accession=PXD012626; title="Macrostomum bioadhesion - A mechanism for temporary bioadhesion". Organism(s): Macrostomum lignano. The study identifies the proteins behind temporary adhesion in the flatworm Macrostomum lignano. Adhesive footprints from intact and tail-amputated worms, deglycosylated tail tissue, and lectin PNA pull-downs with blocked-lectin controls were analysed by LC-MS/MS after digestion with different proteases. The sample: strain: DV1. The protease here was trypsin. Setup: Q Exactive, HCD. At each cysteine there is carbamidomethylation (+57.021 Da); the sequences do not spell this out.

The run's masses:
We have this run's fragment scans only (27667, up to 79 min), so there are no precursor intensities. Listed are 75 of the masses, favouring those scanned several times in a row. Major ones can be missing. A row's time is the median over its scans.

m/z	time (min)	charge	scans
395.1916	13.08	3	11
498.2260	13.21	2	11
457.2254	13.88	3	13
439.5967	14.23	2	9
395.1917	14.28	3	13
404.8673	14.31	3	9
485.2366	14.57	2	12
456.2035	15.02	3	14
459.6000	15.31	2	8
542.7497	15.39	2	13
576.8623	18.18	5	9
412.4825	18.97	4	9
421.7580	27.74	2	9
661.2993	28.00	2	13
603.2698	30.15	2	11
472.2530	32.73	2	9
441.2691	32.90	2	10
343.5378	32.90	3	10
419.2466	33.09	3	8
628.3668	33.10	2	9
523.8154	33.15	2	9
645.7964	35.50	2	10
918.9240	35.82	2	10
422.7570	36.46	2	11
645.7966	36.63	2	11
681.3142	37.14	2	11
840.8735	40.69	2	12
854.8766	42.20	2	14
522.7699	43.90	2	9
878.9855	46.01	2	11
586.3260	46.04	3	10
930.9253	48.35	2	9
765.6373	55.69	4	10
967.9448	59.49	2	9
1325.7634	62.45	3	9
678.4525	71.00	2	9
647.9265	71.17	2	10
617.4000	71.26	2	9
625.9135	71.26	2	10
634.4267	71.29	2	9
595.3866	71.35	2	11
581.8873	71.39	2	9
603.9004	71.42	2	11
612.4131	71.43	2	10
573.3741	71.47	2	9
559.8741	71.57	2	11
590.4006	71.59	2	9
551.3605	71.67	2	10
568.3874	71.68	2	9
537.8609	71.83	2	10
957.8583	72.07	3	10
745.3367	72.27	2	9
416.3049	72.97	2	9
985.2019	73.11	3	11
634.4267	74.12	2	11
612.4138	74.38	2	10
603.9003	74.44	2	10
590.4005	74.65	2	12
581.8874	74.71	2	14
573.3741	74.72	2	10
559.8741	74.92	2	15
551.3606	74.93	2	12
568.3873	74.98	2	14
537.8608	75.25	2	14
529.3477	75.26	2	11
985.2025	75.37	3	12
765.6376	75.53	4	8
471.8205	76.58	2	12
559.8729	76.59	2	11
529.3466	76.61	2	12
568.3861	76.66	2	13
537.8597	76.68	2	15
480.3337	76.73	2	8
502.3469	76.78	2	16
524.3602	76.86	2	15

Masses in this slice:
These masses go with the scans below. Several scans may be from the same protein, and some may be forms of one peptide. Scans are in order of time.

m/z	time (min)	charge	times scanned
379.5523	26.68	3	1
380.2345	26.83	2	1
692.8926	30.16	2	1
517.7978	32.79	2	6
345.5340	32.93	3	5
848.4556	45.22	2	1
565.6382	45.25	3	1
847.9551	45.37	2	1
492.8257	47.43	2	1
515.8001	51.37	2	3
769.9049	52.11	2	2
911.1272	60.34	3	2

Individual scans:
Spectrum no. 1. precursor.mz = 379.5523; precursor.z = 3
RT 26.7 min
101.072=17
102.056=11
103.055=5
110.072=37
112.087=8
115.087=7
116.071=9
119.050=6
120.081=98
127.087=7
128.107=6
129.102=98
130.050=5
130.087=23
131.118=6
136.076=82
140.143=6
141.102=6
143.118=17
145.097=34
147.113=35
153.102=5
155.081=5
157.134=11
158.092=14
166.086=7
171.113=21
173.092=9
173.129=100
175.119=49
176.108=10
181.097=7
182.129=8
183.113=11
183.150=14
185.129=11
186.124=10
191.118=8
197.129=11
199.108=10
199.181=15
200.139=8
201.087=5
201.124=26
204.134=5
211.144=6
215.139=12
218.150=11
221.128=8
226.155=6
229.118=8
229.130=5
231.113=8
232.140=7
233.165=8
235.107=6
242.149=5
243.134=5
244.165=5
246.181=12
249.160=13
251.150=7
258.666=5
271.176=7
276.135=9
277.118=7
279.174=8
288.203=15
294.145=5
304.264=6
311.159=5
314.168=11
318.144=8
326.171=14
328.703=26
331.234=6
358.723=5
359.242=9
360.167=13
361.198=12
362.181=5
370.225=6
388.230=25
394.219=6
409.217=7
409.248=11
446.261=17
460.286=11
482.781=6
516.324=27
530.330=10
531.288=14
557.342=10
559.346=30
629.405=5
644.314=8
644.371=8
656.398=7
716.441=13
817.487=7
Annotation:
- y1+ +R, 175.119
- y2+ +G, 232.140
- y4+ +GV, 388.230
- y5+ +K, 516.324
- y5++, 258.666
- y6+ +I, 629.405
- y7+ +S, 716.441
- y7++, 358.723
- y8+ +T, 817.487
- y8++, 409.248
- y9++ +F, 482.781
- b2+ +TA, 173.092
- y1-NH3+, 158.092
- b2-H2O+, 155.081
- a2+, 145.097
- immonium R-NH3, 112.087
- immonium F, 120.081
Proposed sequence: TAFTSIKGVGR
Assignment confidence: 0.99
Source protein: Small ribosomal subunit protein uS13 (A0A1I8F228)

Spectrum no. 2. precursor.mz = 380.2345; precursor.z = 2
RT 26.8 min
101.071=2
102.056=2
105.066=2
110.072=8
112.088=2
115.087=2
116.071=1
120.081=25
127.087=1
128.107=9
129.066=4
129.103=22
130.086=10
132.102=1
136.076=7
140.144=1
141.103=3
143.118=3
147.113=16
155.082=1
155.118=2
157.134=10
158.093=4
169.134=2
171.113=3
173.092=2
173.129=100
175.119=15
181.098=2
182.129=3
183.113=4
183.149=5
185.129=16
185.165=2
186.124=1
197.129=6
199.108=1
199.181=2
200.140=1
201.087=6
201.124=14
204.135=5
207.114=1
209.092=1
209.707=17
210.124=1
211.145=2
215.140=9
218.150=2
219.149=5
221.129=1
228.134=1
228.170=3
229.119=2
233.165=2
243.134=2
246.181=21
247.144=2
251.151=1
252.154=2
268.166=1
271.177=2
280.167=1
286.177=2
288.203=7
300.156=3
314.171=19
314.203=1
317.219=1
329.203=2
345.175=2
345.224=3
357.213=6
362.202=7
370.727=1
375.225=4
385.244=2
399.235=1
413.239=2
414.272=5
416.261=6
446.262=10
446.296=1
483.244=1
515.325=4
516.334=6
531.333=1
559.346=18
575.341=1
Annotation:
- y1+ +K, 147.113
- y2+ +V, 246.181
- y3+ +E, 375.225
- y4+ +A, 446.262
- y5+ +I, 559.346
- b2+ +SI, 201.124
- b4+ +IA, 385.244
- y1-H2O+, 129.103
- y1-NH3+, 130.086
- y2-H2O+, 228.170
- y3-H2O+, 357.213
- b2-H2O+, 183.113
- a2+, 173.129
- int(AEV), 300.156
- int(IAE), 314.171
- int(IAEV), 413.239
- immonium E, 102.056
Proposed sequence: SIIAEVK
Assignment confidence: 0.80
Other possibilities: other (0.20)
Source protein: Keratin, type II cytoskeletal 1 (KRT1, P04264, Homo sapiens) (or a close relative), a common contaminant, if the peptide is right

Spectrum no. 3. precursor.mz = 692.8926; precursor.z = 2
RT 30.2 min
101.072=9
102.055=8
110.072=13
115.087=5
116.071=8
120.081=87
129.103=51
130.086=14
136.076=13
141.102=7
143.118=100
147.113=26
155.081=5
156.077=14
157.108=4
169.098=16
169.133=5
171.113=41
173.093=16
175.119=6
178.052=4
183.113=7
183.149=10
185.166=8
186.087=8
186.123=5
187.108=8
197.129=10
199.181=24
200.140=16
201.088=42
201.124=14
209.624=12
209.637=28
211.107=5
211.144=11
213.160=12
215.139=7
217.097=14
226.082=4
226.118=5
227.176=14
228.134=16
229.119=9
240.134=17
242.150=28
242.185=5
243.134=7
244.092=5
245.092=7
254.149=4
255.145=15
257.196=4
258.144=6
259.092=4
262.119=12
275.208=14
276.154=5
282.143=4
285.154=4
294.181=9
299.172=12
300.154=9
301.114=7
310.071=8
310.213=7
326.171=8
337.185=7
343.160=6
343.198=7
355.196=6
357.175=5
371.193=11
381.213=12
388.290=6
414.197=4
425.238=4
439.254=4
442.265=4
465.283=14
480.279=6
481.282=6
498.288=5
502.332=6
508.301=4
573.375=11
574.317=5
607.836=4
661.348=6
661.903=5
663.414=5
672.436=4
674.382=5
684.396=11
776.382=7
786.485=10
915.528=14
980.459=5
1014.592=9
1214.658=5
Annotation:
- y1+ +K, 147.113
- y2+ +K, 275.208
- y3+ +I, 388.290
- y4+ +N, 502.332
- y5+ +A, 573.375
- y6+ +V, 672.436
- y7+ +N, 786.485
- y8+ +E, 915.528
- y9+ +V, 1014.592
- y11+ +AE, 1214.658
- y11++, 607.836
- b2+ +GI, 171.113
- b3+ +A, 242.150
- b4+ +E, 371.193
- y1-H2O+, 129.103
- y1-NH3+, 130.086
- y2-H2O+, 257.196
- b10-NH3+, 980.459
- a2+, 143.118
- a4+, 343.198
- int(AEV-H2O), 282.143
- int(NVA), 285.154
- int(ANI), 299.172
- int(AEV), 300.154
- int(VEN), 343.160
- int(ENVA), 414.197
- immonium E, 102.055
Proposed sequence: GIAEVENVANIKK
Assignment confidence: 0.99
Source protein: Uncharacterized protein (BOX15_Mlig007013g1, A0A267GFN8)

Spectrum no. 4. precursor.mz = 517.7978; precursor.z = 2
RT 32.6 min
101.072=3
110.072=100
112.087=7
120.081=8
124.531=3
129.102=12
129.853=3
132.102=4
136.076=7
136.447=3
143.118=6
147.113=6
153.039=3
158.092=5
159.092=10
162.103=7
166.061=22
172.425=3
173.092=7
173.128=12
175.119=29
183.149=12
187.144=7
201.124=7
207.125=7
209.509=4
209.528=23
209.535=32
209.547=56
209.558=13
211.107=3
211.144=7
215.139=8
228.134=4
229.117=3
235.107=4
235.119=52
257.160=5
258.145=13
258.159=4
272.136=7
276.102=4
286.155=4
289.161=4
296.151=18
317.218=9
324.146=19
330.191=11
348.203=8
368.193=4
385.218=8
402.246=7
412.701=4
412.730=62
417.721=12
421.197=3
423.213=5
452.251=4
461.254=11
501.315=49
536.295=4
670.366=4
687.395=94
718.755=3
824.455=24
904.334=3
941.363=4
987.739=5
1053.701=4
Annotation:
- y1+ +R, 175.119
- y2+ +N, 289.161
- y3+ +L, 402.246
- y4+ +V, 501.315
- y5+ +W, 687.395
- y6+ +H, 824.455
- y6++, 412.730
- y7++ +P, 461.254
- b2+ +IP, 211.144
- b3+ +H, 348.203
- y1-NH3+, 158.092
- y2-NH3+, 272.136
- y3-NH3+, 385.218
- y5-NH3+, 670.366
- b3-H2O+, 330.191
- a2+, 183.149
- int(PH-CO), 207.125
- int(LN), 228.134
- int(PH), 235.119
- int(WV-CO), 258.159
- int(WV), 286.155
- int(HW-CO), 296.151
- int(HW), 324.146
- int(PHW), 421.197
- int(HWV), 423.213
- int(HWVL), 536.295
- immonium H, 110.072
- immonium R-NH3, 112.087
- immonium W, 159.092
Proposed sequence: IPHWVLNR
Assignment confidence: 0.99
Source protein: Small ribosomal subunit protein uS13 (A0A1I8F228)

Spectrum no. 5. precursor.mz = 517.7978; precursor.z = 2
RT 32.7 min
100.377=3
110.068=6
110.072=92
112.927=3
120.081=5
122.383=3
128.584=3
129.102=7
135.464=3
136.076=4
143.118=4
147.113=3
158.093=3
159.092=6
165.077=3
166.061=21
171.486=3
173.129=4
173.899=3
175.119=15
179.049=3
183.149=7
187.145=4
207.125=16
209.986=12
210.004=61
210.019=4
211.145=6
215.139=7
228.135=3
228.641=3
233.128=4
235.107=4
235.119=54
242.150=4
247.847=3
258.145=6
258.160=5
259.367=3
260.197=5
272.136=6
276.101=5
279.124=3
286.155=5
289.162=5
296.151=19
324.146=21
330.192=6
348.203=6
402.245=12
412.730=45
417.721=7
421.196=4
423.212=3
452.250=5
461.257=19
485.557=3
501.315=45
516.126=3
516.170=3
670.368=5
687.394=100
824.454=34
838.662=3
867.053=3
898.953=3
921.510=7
The same precursor as scan 4 and at about the same time. Shared peaks include that scan's y1+, y2+, y3+, y4+, y5+, y6+, y6++ and y7++.
Annotation:
- y1+ +R, 175.119
- y2+ +N, 289.162
- y3+ +L, 402.245
- y4+ +V, 501.315
- y5+ +W, 687.394
- y6+ +H, 824.454
- y6++, 412.730
- y7+ +P, 921.510
- y7++, 461.257
- b2+ +IP, 211.145
- b3+ +H, 348.203
- y1-NH3+, 158.093
- y2-NH3+, 272.136
- y5-NH3+, 670.368
- b3-H2O+, 330.192
- a2+, 183.149
- int(PH-CO), 207.125
- int(LN), 228.135
- int(PH), 235.119
- int(WV-CO), 258.160
- int(WV), 286.155
- int(HW-CO), 296.151
- int(HW), 324.146
- int(PHW), 421.196
- int(HWV), 423.212
- immonium H, 110.072
- immonium W, 159.092
Proposed sequence: IPHWVLNR
Assignment confidence: 0.99
Source protein: Small ribosomal subunit protein uS13 (A0A1I8F228)

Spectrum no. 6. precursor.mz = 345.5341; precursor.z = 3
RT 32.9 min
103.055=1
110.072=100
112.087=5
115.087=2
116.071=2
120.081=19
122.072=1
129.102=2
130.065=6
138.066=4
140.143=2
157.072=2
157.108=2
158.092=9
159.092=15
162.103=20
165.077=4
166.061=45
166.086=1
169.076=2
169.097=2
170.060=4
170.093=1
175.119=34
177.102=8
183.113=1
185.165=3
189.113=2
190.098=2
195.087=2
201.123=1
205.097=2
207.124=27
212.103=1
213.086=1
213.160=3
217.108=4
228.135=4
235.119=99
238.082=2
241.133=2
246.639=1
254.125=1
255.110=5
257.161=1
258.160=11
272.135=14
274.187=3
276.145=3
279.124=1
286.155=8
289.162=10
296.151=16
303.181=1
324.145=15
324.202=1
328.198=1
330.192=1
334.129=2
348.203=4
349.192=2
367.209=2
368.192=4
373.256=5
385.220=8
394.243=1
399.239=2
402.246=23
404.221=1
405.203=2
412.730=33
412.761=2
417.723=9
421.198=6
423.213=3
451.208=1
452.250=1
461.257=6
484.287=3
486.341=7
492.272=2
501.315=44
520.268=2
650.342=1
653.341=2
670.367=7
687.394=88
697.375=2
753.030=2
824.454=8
The same neutral mass as scan 4, at another charge and at about the same time. The peaks in common include scan 4's y1+, y2+, y3+, y4+, y5+, y6+, y6++ and y7++.
Annotation:
- y1+ +R, 175.119
- y2+ +N, 289.162
- y3+ +L, 402.246
- y4+ +V, 501.315
- y5+ +W, 687.394
- y6+ +H, 824.454
- y6++, 412.730
- y7++ +P, 461.257
- b3+ +IPH, 348.203
- y1-H2O+, 157.108
- y1-NH3+, 158.092
- y2-NH3+, 272.135
- y3-NH3+, 385.220
- y4-NH3+, 484.287
- y5-NH3+, 670.367
- y6-NH3++, 404.221
- b3-H2O+, 330.192
- int(VL-CO), 185.165
- int(PH-CO), 207.124
- int(VL), 213.160
- int(LN), 228.135
- int(PH), 235.119
- int(WV-CO), 258.160
- int(WV), 286.155
- int(HW-CO), 296.151
- int(HW), 324.145
- int(WVL), 399.239
- int(PHW), 421.198
- int(HWV), 423.213
- int(PHWV), 520.268
- immonium H, 110.072
- immonium R-NH3, 112.087
- immonium W, 159.092
Proposed sequence: IPHWVLNR
Assignment confidence: 0.99
Source protein: Small ribosomal subunit protein uS13 (A0A1I8F228)

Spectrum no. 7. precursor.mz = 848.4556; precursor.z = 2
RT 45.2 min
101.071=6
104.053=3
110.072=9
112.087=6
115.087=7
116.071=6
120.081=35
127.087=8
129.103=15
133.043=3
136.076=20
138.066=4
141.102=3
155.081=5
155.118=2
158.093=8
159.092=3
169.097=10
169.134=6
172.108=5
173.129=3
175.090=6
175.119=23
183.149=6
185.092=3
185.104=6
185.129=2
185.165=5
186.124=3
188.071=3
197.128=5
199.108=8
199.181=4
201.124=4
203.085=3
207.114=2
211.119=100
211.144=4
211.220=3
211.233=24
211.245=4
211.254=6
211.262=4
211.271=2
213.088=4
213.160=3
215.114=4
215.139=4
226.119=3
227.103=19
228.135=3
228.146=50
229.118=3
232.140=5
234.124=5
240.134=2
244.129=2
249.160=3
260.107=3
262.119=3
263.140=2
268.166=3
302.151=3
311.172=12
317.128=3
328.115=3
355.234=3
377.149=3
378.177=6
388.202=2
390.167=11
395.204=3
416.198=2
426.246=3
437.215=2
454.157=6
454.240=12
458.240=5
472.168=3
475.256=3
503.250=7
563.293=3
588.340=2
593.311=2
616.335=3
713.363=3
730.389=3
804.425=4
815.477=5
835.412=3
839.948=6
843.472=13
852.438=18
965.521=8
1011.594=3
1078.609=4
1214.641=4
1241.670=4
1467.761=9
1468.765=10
Annotation:
- y1+ +R, 175.119
- y2+ +G, 232.140
- y3+ +Y, 395.204
- y7+, 852.438
- y8+ +L, 965.521
- y9+ +L, 1078.609
- y10+ +Y, 1241.670
- y12+ +PE, 1467.761
- b2+ +AR, 228.146
- b4+ +PE, 454.240
- b6+ +YL, 730.389
- b7+ +L, 843.472
- y1-NH3+, 158.093
- y2-NH3+, 215.114
- y3-NH3+, 378.177
- y7-NH3+, 835.412
- b2-NH3+, 211.119
- b4-NH3+, 437.215
- b6-NH3+, 713.363
- a4+, 426.246
- a7+, 815.477
- int(PV-CO), 169.134
- int(LP-CO), 183.149
- int(PV), 197.128
- int(PE-CO), 199.108
- int(LP), 211.144
- int(PE), 227.103
- int(NF-CO), 234.124
- int(NF), 262.119
- int(PVN), 311.172
- int(PEY), 390.167
- int(PVNF), 458.240
- int(PEYL), 503.250
- int(PEYLL), 616.335
- immonium R-NH3, 112.087
- immonium F, 120.081
- immonium Y, 136.076
- y12+ M+1, 1468.765
Proposed sequence: ARPEYLLPVNFYGR isolated at M+1
Assignment confidence: 0.99
Source protein: Uncharacterized protein (BOX15_Mlig007013g1, A0A267GFN8)

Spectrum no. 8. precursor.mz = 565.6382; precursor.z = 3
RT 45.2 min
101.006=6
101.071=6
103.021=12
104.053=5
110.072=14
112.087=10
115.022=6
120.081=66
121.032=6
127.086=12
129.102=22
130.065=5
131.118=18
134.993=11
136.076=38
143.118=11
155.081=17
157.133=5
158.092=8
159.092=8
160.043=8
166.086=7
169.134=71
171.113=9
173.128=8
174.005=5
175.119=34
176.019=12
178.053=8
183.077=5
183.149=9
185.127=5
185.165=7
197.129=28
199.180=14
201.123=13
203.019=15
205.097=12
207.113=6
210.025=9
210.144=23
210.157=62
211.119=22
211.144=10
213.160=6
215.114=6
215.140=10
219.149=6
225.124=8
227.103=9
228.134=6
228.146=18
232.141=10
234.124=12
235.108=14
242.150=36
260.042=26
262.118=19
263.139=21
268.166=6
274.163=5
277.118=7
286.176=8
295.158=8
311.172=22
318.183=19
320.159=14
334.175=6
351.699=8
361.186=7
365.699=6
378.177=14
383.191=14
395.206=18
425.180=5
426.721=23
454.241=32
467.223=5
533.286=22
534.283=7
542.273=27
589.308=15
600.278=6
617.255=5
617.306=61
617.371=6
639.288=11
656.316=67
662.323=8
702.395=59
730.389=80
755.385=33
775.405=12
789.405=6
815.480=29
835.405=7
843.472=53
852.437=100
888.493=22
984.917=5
Annotation:
- y1+ +R, 175.119
- y2+ +G, 232.141
- y3+ +Y, 395.206
- y4+ +F, 542.273
- y5+ +N, 656.316
- y6+ +V, 755.385
- y7+ +P, 852.437
- y7++, 426.721
- b2+ +AR, 228.146
- b4+ +PE, 454.241
- b5+ +Y, 617.306
- b6+ +L, 730.389
- b6++, 365.699
- b7+ +L, 843.472
- y1-NH3+, 158.092
- y2-NH3+, 215.114
- y3-NH3+, 378.177
- y5-NH3+, 639.288
- y7-NH3+, 835.405
- b2-NH3+, 211.119
- b5-NH3+, 600.278
- a5+, 589.308
- a6+, 702.395
- a7+, 815.480
- int(PV-CO), 169.134
- int(LP-CO), 183.149
- int(PV), 197.129
- int(LP), 211.144
- int(PE), 227.103
- int(NF-CO), 234.124
- int(NF), 262.118
- int(PVN), 311.172
- int(VNF), 361.186
- int(NFY), 425.180
- immonium R-NH3, 112.087
- immonium F, 120.081
- immonium Y, 136.076
Proposed sequence: ARPEYLLPVNFYGR
Assignment confidence: 0.99
Source protein: Uncharacterized protein (BOX15_Mlig007013g1, A0A267GFN8)

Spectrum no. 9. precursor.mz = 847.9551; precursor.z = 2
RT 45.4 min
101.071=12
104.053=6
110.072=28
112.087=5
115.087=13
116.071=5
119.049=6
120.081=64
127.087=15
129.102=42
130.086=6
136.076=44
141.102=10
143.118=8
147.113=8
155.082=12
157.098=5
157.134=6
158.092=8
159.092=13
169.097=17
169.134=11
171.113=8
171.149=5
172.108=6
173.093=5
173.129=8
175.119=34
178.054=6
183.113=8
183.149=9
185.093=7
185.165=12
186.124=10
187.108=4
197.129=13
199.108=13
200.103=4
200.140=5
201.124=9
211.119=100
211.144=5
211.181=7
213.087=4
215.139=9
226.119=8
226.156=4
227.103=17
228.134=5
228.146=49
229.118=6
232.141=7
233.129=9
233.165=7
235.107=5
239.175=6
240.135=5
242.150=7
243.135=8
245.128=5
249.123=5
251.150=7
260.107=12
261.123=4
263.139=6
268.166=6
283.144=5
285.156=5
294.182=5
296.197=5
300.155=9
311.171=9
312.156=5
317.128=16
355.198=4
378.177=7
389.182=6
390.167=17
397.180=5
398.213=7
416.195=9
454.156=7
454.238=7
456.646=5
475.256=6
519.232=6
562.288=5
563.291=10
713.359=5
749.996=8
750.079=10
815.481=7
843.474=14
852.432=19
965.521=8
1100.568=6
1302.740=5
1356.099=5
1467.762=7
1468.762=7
The same neutral mass as scan 8, in a different charge state and at about the same time. The peaks in common include scan 8's b2+, b4+, b7+, y1+, y2+ and y7+.
Annotation:
- y1+ +R, 175.119
- y2+ +G, 232.141
- y7+, 852.432
- y8+ +L, 965.521
- y12+, 1467.762
- b2+ +AR, 228.146
- b4+ +PE, 454.238
- b7+ +YLL, 843.474
- y1-NH3+, 158.092
- y3-NH3+, 378.177
- b2-NH3+, 211.119
- b6-NH3+, 713.359
- a7+, 815.481
- int(PVN), 311.171
- int(PEY), 390.167
- immonium R-NH3, 112.087
- immonium F, 120.081
- immonium Y, 136.076
- y12+ M+1, 1468.762
Proposed sequence: ARPEYLLPVNFYGR
Assignment confidence: 0.90
Source protein: Uncharacterized protein (BOX15_Mlig007013g1, A0A267GFN8)

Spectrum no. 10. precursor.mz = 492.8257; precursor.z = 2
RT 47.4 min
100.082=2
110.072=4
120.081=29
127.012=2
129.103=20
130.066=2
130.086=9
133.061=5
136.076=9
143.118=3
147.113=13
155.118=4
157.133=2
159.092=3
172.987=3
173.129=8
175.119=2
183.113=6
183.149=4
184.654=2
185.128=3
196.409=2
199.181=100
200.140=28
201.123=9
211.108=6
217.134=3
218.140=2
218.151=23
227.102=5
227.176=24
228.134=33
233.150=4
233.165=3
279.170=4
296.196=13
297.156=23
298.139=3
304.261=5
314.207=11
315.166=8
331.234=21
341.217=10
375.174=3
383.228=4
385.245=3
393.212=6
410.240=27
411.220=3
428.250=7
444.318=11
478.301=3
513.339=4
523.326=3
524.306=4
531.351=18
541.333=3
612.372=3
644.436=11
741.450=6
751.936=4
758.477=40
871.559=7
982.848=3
Annotation:
- y1+ +K, 147.113
- y2+ +A, 218.151
- y3+ +L, 331.234
- y4+ +L, 444.318
- y5+ +S, 531.351
- y6+ +L, 644.436
- y7+ +N, 758.477
- y8+ +L, 871.559
- b2+ +LL, 227.176
- b3+ +N, 341.217
- b5+ +LS, 541.333
- y1-H2O+, 129.103
- y1-NH3+, 130.086
- y2-H2O+, 200.140
- y2-NH3+, 201.123
- y3-NH3+, 314.207
- y5-H2O+, 513.339
- y7-NH3+, 741.450
- b5-H2O+, 523.326
- b5-NH3+, 524.306
- a2+, 199.181
- int(LA-CO), 157.133
- int(LA), 185.128
- int(LN), 228.134
- int(NLS-H2O), 297.156
- int(NLS), 315.166
- int(SLLA), 385.245
- int(LNLS), 428.250
Proposed sequence: LLNLSLLAK
Assignment confidence: 0.99
Source protein: Transcription elongation factor SPT5 (BOX15_Mlig011764g1, A0A267GCK1)

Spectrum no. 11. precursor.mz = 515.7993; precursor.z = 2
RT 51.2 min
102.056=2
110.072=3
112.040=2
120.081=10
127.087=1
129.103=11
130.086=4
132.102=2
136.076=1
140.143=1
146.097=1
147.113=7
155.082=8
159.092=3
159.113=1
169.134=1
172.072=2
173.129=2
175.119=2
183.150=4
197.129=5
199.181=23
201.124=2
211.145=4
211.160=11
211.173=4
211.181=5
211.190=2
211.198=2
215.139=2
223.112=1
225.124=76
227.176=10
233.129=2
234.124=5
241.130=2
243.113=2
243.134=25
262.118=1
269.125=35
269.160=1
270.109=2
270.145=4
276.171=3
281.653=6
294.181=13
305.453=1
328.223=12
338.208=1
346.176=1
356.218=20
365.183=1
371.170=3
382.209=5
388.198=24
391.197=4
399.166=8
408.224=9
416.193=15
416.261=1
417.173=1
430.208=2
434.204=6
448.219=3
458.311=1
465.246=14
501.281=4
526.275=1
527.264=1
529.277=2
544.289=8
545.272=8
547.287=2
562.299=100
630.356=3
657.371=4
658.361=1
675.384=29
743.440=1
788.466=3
Annotation:
- y1+ +K, 147.113
- y2+ +F, 294.181
- y3+ +N, 408.224
- y4+ +G, 465.246
- y4++, 233.129
- y5+ +P, 562.299
- y5++, 281.653
- y6+ +I, 675.384
- y7+ +I, 788.466
- b2+ +[Acetyl]-SL, 243.134
- b3+ +I, 356.218
- y1-H2O+, 129.103
- y1-NH3+, 130.086
- y2-H2O+, 276.171
- y3-NH3+, 391.197
- y4-NH3+, 448.219
- y5-NH3+, 545.272
- y6-NH3+, 658.361
- b2-H2O+, 225.124
- b3-H2O+, 338.208
- a1+, 102.056
- a2+, 215.139
- a3+, 328.223
- int(PG-CO), 127.087
- int(PG), 155.082
- int(GN), 172.072
- int(IP-CO), 183.150
- int(LI-CO), 199.181
- int(IP), 211.145
- int(LI), 227.176
- int(NF-CO), 234.124
- int(NF), 262.118
- int(PGN), 269.125
- int(IPGN), 382.209
- int(PGNF), 416.193
- immonium F, 120.081
Proposed sequence: [Acetyl]-SLIIPGNFK
Assignment confidence: 0.99
Source protein: Small ribosomal subunit protein uS13 (A0A1I8F228)

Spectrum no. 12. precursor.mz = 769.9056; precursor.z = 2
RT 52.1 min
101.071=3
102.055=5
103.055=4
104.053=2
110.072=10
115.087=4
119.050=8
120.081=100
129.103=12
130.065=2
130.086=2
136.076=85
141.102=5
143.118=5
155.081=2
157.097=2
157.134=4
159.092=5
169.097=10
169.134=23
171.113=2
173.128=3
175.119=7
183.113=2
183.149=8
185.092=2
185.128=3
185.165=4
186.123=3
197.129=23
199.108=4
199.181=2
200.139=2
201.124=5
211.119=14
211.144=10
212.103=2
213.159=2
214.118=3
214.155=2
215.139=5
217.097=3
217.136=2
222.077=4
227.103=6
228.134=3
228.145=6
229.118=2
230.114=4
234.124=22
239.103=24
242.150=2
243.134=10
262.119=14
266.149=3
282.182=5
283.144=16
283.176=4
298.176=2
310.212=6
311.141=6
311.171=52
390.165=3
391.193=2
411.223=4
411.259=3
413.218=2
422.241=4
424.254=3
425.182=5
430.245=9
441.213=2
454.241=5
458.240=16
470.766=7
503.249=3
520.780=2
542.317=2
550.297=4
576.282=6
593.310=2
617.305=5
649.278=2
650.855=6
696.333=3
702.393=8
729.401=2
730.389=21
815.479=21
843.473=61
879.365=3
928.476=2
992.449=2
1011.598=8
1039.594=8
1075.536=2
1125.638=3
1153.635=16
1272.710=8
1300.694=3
Compared with scan 8, the neutral mass is about 156.10 Da lighter. Recurring here: scan 8's b2+, b4+, b5+, b6+ and b7+. Moved by the same mass: scan 8's y3+ to 239.103 (y2+ here), y7+ to 696.333 (y6+ here).
Annotation:
- y2+ +YG, 239.103
- y6+, 696.333
- b2+ +AR, 228.145
- b4+ +PE, 454.241
- b5+ +Y, 617.305
- b6+ +L, 730.389
- b7+ +L, 843.473
- b7++, 422.241
- b8++ +P, 470.766
- b9+ +V, 1039.594
- b10+ +N, 1153.635
- b11+ +F, 1300.694
- b11++, 650.855
- b2-NH3+, 211.119
- a6+, 702.393
- a7+, 815.479
- a9+, 1011.598
- a10+, 1125.638
- a11+, 1272.710
- int(PV-CO), 169.134
- int(LP-CO), 183.149
- int(VN-CO), 186.123
- int(PV), 197.129
- int(PE-CO), 199.108
- int(LP), 211.144
- int(VN), 214.118
- int(PE), 227.103
- int(NF-CO), 234.124
- int(NF), 262.119
- int(FY-CO), 283.144
- int(LPV), 310.212
- int(FY), 311.141
- int(PVN), 311.171
- int(PEY), 390.165
- int(LPVN), 424.254
- int(NFY), 425.182
- int(PVNF), 458.240
- int(PEYL), 503.249
- immonium E, 102.055
- immonium F, 120.081
- immonium Y, 136.076
Proposed sequence: ARPEYLLPVNFYG
Assignment confidence: 0.99
Source protein: Uncharacterized protein (BOX15_Mlig007013g1, A0A267GFN8)

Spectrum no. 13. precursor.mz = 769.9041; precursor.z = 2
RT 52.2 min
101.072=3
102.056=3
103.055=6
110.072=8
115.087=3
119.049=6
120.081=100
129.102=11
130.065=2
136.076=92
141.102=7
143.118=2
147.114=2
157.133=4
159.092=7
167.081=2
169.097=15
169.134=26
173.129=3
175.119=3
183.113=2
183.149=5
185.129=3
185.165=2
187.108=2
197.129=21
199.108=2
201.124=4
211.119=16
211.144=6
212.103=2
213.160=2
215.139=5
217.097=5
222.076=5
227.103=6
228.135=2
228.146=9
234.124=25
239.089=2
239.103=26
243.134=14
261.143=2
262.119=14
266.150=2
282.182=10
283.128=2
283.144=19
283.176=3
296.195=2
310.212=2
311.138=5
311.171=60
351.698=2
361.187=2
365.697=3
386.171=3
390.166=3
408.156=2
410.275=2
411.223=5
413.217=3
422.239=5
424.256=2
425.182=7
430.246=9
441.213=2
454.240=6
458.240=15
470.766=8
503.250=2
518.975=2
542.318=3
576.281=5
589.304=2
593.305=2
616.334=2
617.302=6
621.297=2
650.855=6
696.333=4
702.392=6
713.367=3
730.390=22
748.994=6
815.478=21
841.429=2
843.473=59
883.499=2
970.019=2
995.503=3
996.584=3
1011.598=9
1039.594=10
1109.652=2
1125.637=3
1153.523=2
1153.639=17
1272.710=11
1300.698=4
Same precursor as scan 12 and at about the same time. The peaks in common include that scan's b7++, b8++, b9+, b10+, b11+, b11++, y2+ and y6+.
Annotation:
- y2+ +YG, 239.103
- y3+ +F, 386.171
- y6+ +PVN, 696.333
- b2+ +AR, 228.146
- b4+ +PE, 454.240
- b5+ +Y, 617.302
- b6+ +L, 730.390
- b6++, 365.697
- b7+ +L, 843.473
- b7++, 422.239
- b8++ +P, 470.766
- b9+ +V, 1039.594
- b10+ +N, 1153.639
- b11+ +F, 1300.698
- b11++, 650.855
- b2-NH3+, 211.119
- b6-NH3+, 713.367
- a6+, 702.392
- a7+, 815.478
- a9+, 1011.598
- a10+, 1125.637
- a11+, 1272.710
- int(PV-CO), 169.134
- int(LP-CO), 183.149
- int(PV), 197.129
- int(PE-CO), 199.108
- int(LP), 211.144
- int(PE), 227.103
- int(NF-CO), 234.124
- int(NF), 262.119
- int(FY-CO), 283.144
- int(LPV), 310.212
- int(FY), 311.138
- int(PVN), 311.171
- int(VNF), 361.187
- int(PEY), 390.166
- int(LPVN), 424.256
- int(NFY), 425.182
- int(PVNF), 458.240
- int(PEYL), 503.250
- int(PEYLL), 616.334
- immonium E, 102.056
- immonium F, 120.081
- immonium Y, 136.076
Proposed sequence: ARPEYLLPVNFYG
Assignment confidence: 0.99
Source protein: Uncharacterized protein (BOX15_Mlig007013g1, A0A267GFN8)

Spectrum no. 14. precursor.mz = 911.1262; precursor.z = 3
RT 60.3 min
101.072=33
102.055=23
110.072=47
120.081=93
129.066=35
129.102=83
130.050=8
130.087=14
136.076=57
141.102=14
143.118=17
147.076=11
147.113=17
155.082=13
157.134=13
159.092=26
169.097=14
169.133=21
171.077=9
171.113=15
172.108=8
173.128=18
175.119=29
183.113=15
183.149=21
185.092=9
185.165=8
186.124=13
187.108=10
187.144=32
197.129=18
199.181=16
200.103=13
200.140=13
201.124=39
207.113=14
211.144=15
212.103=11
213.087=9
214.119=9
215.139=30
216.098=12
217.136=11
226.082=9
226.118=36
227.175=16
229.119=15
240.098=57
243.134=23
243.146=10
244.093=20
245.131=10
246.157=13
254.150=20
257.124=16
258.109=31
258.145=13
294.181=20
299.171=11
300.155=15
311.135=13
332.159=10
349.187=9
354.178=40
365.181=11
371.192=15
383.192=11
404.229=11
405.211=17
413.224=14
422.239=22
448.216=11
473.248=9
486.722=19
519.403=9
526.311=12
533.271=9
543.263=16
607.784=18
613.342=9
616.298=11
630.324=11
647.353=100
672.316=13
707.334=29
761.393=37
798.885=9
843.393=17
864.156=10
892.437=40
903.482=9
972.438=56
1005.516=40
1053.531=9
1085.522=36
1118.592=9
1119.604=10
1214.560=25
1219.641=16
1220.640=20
Annotation:
- y1+ +K, 147.113
- y2+ +F, 294.181
- y3+ +Q, 422.239
- y5+ +PQ, 647.353
- y6+ +N, 761.393
- y7+ +M, 892.437
- y8+ +I, 1005.516
- y9+ +I, 1118.592
- y10+ +T, 1219.641
- b4+, 413.224
- b4++, 207.113
- b5+ +L, 526.311
- b6+ +S, 613.342
- b8+ +DD, 843.393
- b9+ +E, 972.438
- b9++, 486.722
- b10+ +I, 1085.522
- b10++, 543.263
- b11+ +E, 1214.560
- b11++, 607.784
- b13++ +QA, 707.334
- y1-H2O+, 129.102
- y1-NH3+, 130.087
- y3-H2O+, 404.229
- y3-NH3+, 405.211
- y4-NH3+, 533.271
- y5-NH3+, 630.324
- b15-NH3++, 798.885
- int(AGQ), 257.124
- int(GQL), 299.171
- int(PQQ), 354.178
- int(IEQ), 371.192
- immonium Q, 101.072
- immonium E, 102.055
- immonium F, 120.081
- y9+ M+1, 1119.604
- y10+ M+1, 1220.640
Proposed sequence: RAGQLSDDEIEQAVTIIMNPQQFK
Assignment confidence: 0.99
Source protein: Small ribosomal subunit protein uS13 (A0A1I8F228)

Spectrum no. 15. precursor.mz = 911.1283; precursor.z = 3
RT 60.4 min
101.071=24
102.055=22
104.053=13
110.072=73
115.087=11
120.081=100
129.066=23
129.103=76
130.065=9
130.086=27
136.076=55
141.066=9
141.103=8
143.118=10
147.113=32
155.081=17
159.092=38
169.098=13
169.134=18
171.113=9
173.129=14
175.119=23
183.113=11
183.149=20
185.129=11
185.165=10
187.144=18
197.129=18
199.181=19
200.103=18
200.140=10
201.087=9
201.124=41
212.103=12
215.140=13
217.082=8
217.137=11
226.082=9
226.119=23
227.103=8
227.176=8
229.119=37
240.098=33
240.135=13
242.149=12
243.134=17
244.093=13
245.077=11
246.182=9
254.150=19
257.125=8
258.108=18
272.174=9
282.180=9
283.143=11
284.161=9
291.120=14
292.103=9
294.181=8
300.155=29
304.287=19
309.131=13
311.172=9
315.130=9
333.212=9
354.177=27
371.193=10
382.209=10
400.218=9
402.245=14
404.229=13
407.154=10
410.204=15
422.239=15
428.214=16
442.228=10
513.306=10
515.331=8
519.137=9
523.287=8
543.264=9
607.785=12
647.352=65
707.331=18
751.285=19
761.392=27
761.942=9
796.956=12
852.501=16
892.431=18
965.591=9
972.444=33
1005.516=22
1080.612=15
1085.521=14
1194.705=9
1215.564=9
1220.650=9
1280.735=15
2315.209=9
The same precursor as scan 14 and at about the same time. The peaks in common include that scan's b13++, y1+, y2+, y3+, y5+, y6+, y7+ and y8+.
Annotation:
- y1+ +K, 147.113
- y2+ +F, 294.181
- y3+ +Q, 422.239
- y5+ +PQ, 647.352
- y6+ +N, 761.392
- y7+ +M, 892.431
- y8+ +I, 1005.516
- b9+, 972.444
- b10+ +I, 1085.521
- b10++, 543.264
- b11++ +E, 607.785
- b13++ +QA, 707.331
- y1-H2O+, 129.103
- y1-NH3+, 130.086
- y3-H2O+, 404.229
- int(AGQ), 257.125
- int(PQQ), 354.177
- int(IEQ), 371.193
- int(QAVT), 400.218
- int(EQAV), 428.214
- int(IEQA), 442.228
- immonium Q, 101.071
- immonium E, 102.055
- immonium M, 104.053
- immonium F, 120.081
Proposed sequence: RAGQLSDDEIEQAVTIIMNPQQFK
Assignment confidence: 0.90
Source protein: Small ribosomal subunit protein uS13 (A0A1I8F228)

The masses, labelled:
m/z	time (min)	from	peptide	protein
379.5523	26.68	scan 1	TAFTSIKGVGR	Small ribosomal subunit protein uS13 (A0A1I8F228)
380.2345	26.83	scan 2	SIIAEVK (uncertain)	KRT1 of Homo sapiens (or a close relative), a contaminant, if the peptide is right
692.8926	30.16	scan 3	GIAEVENVANIKK	Uncharacterized protein (A0A267GFN8)
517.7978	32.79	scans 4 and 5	IPHWVLNR	Small ribosomal subunit protein uS13 (A0A1I8F228)
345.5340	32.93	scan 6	IPHWVLNR	Small ribosomal subunit protein uS13 (A0A1I8F228)
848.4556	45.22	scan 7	ARPEYLLPVNFYGR isolated at M+1	Uncharacterized protein (A0A267GFN8)
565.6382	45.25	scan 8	ARPEYLLPVNFYGR	Uncharacterized protein (A0A267GFN8)
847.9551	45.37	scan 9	ARPEYLLPVNFYGR	Uncharacterized protein (A0A267GFN8)
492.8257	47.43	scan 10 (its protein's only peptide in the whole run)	LLNLSLLAK	Transcription elongation factor SPT5 (A0A267GCK1) (rests on one peptide)
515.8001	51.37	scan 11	[Acetyl]-SLIIPGNFK	Small ribosomal subunit protein uS13 (A0A1I8F228)
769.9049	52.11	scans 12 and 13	ARPEYLLPVNFYG	Uncharacterized protein (A0A267GFN8)
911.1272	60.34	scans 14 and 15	RAGQLSDDEIEQAVTIIMNPQQFK	Small ribosomal subunit protein uS13 (A0A1I8F228)

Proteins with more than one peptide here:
- Scans 1, 4, 5, 6, 11, 14 and 15: 4 peptides of Small ribosomal subunit protein uS13 (A0A1I8F228). These scans cover residues 2-10, 28-38 and 52-83 of its 321 residues.
- Scans 3, 7, 8, 9, 12 and 13: 3 peptides of Uncharacterized protein (BOX15_Mlig007013g1, A0A267GFN8). These scans cover residues 18-30 and 193-206 of its 863 residues.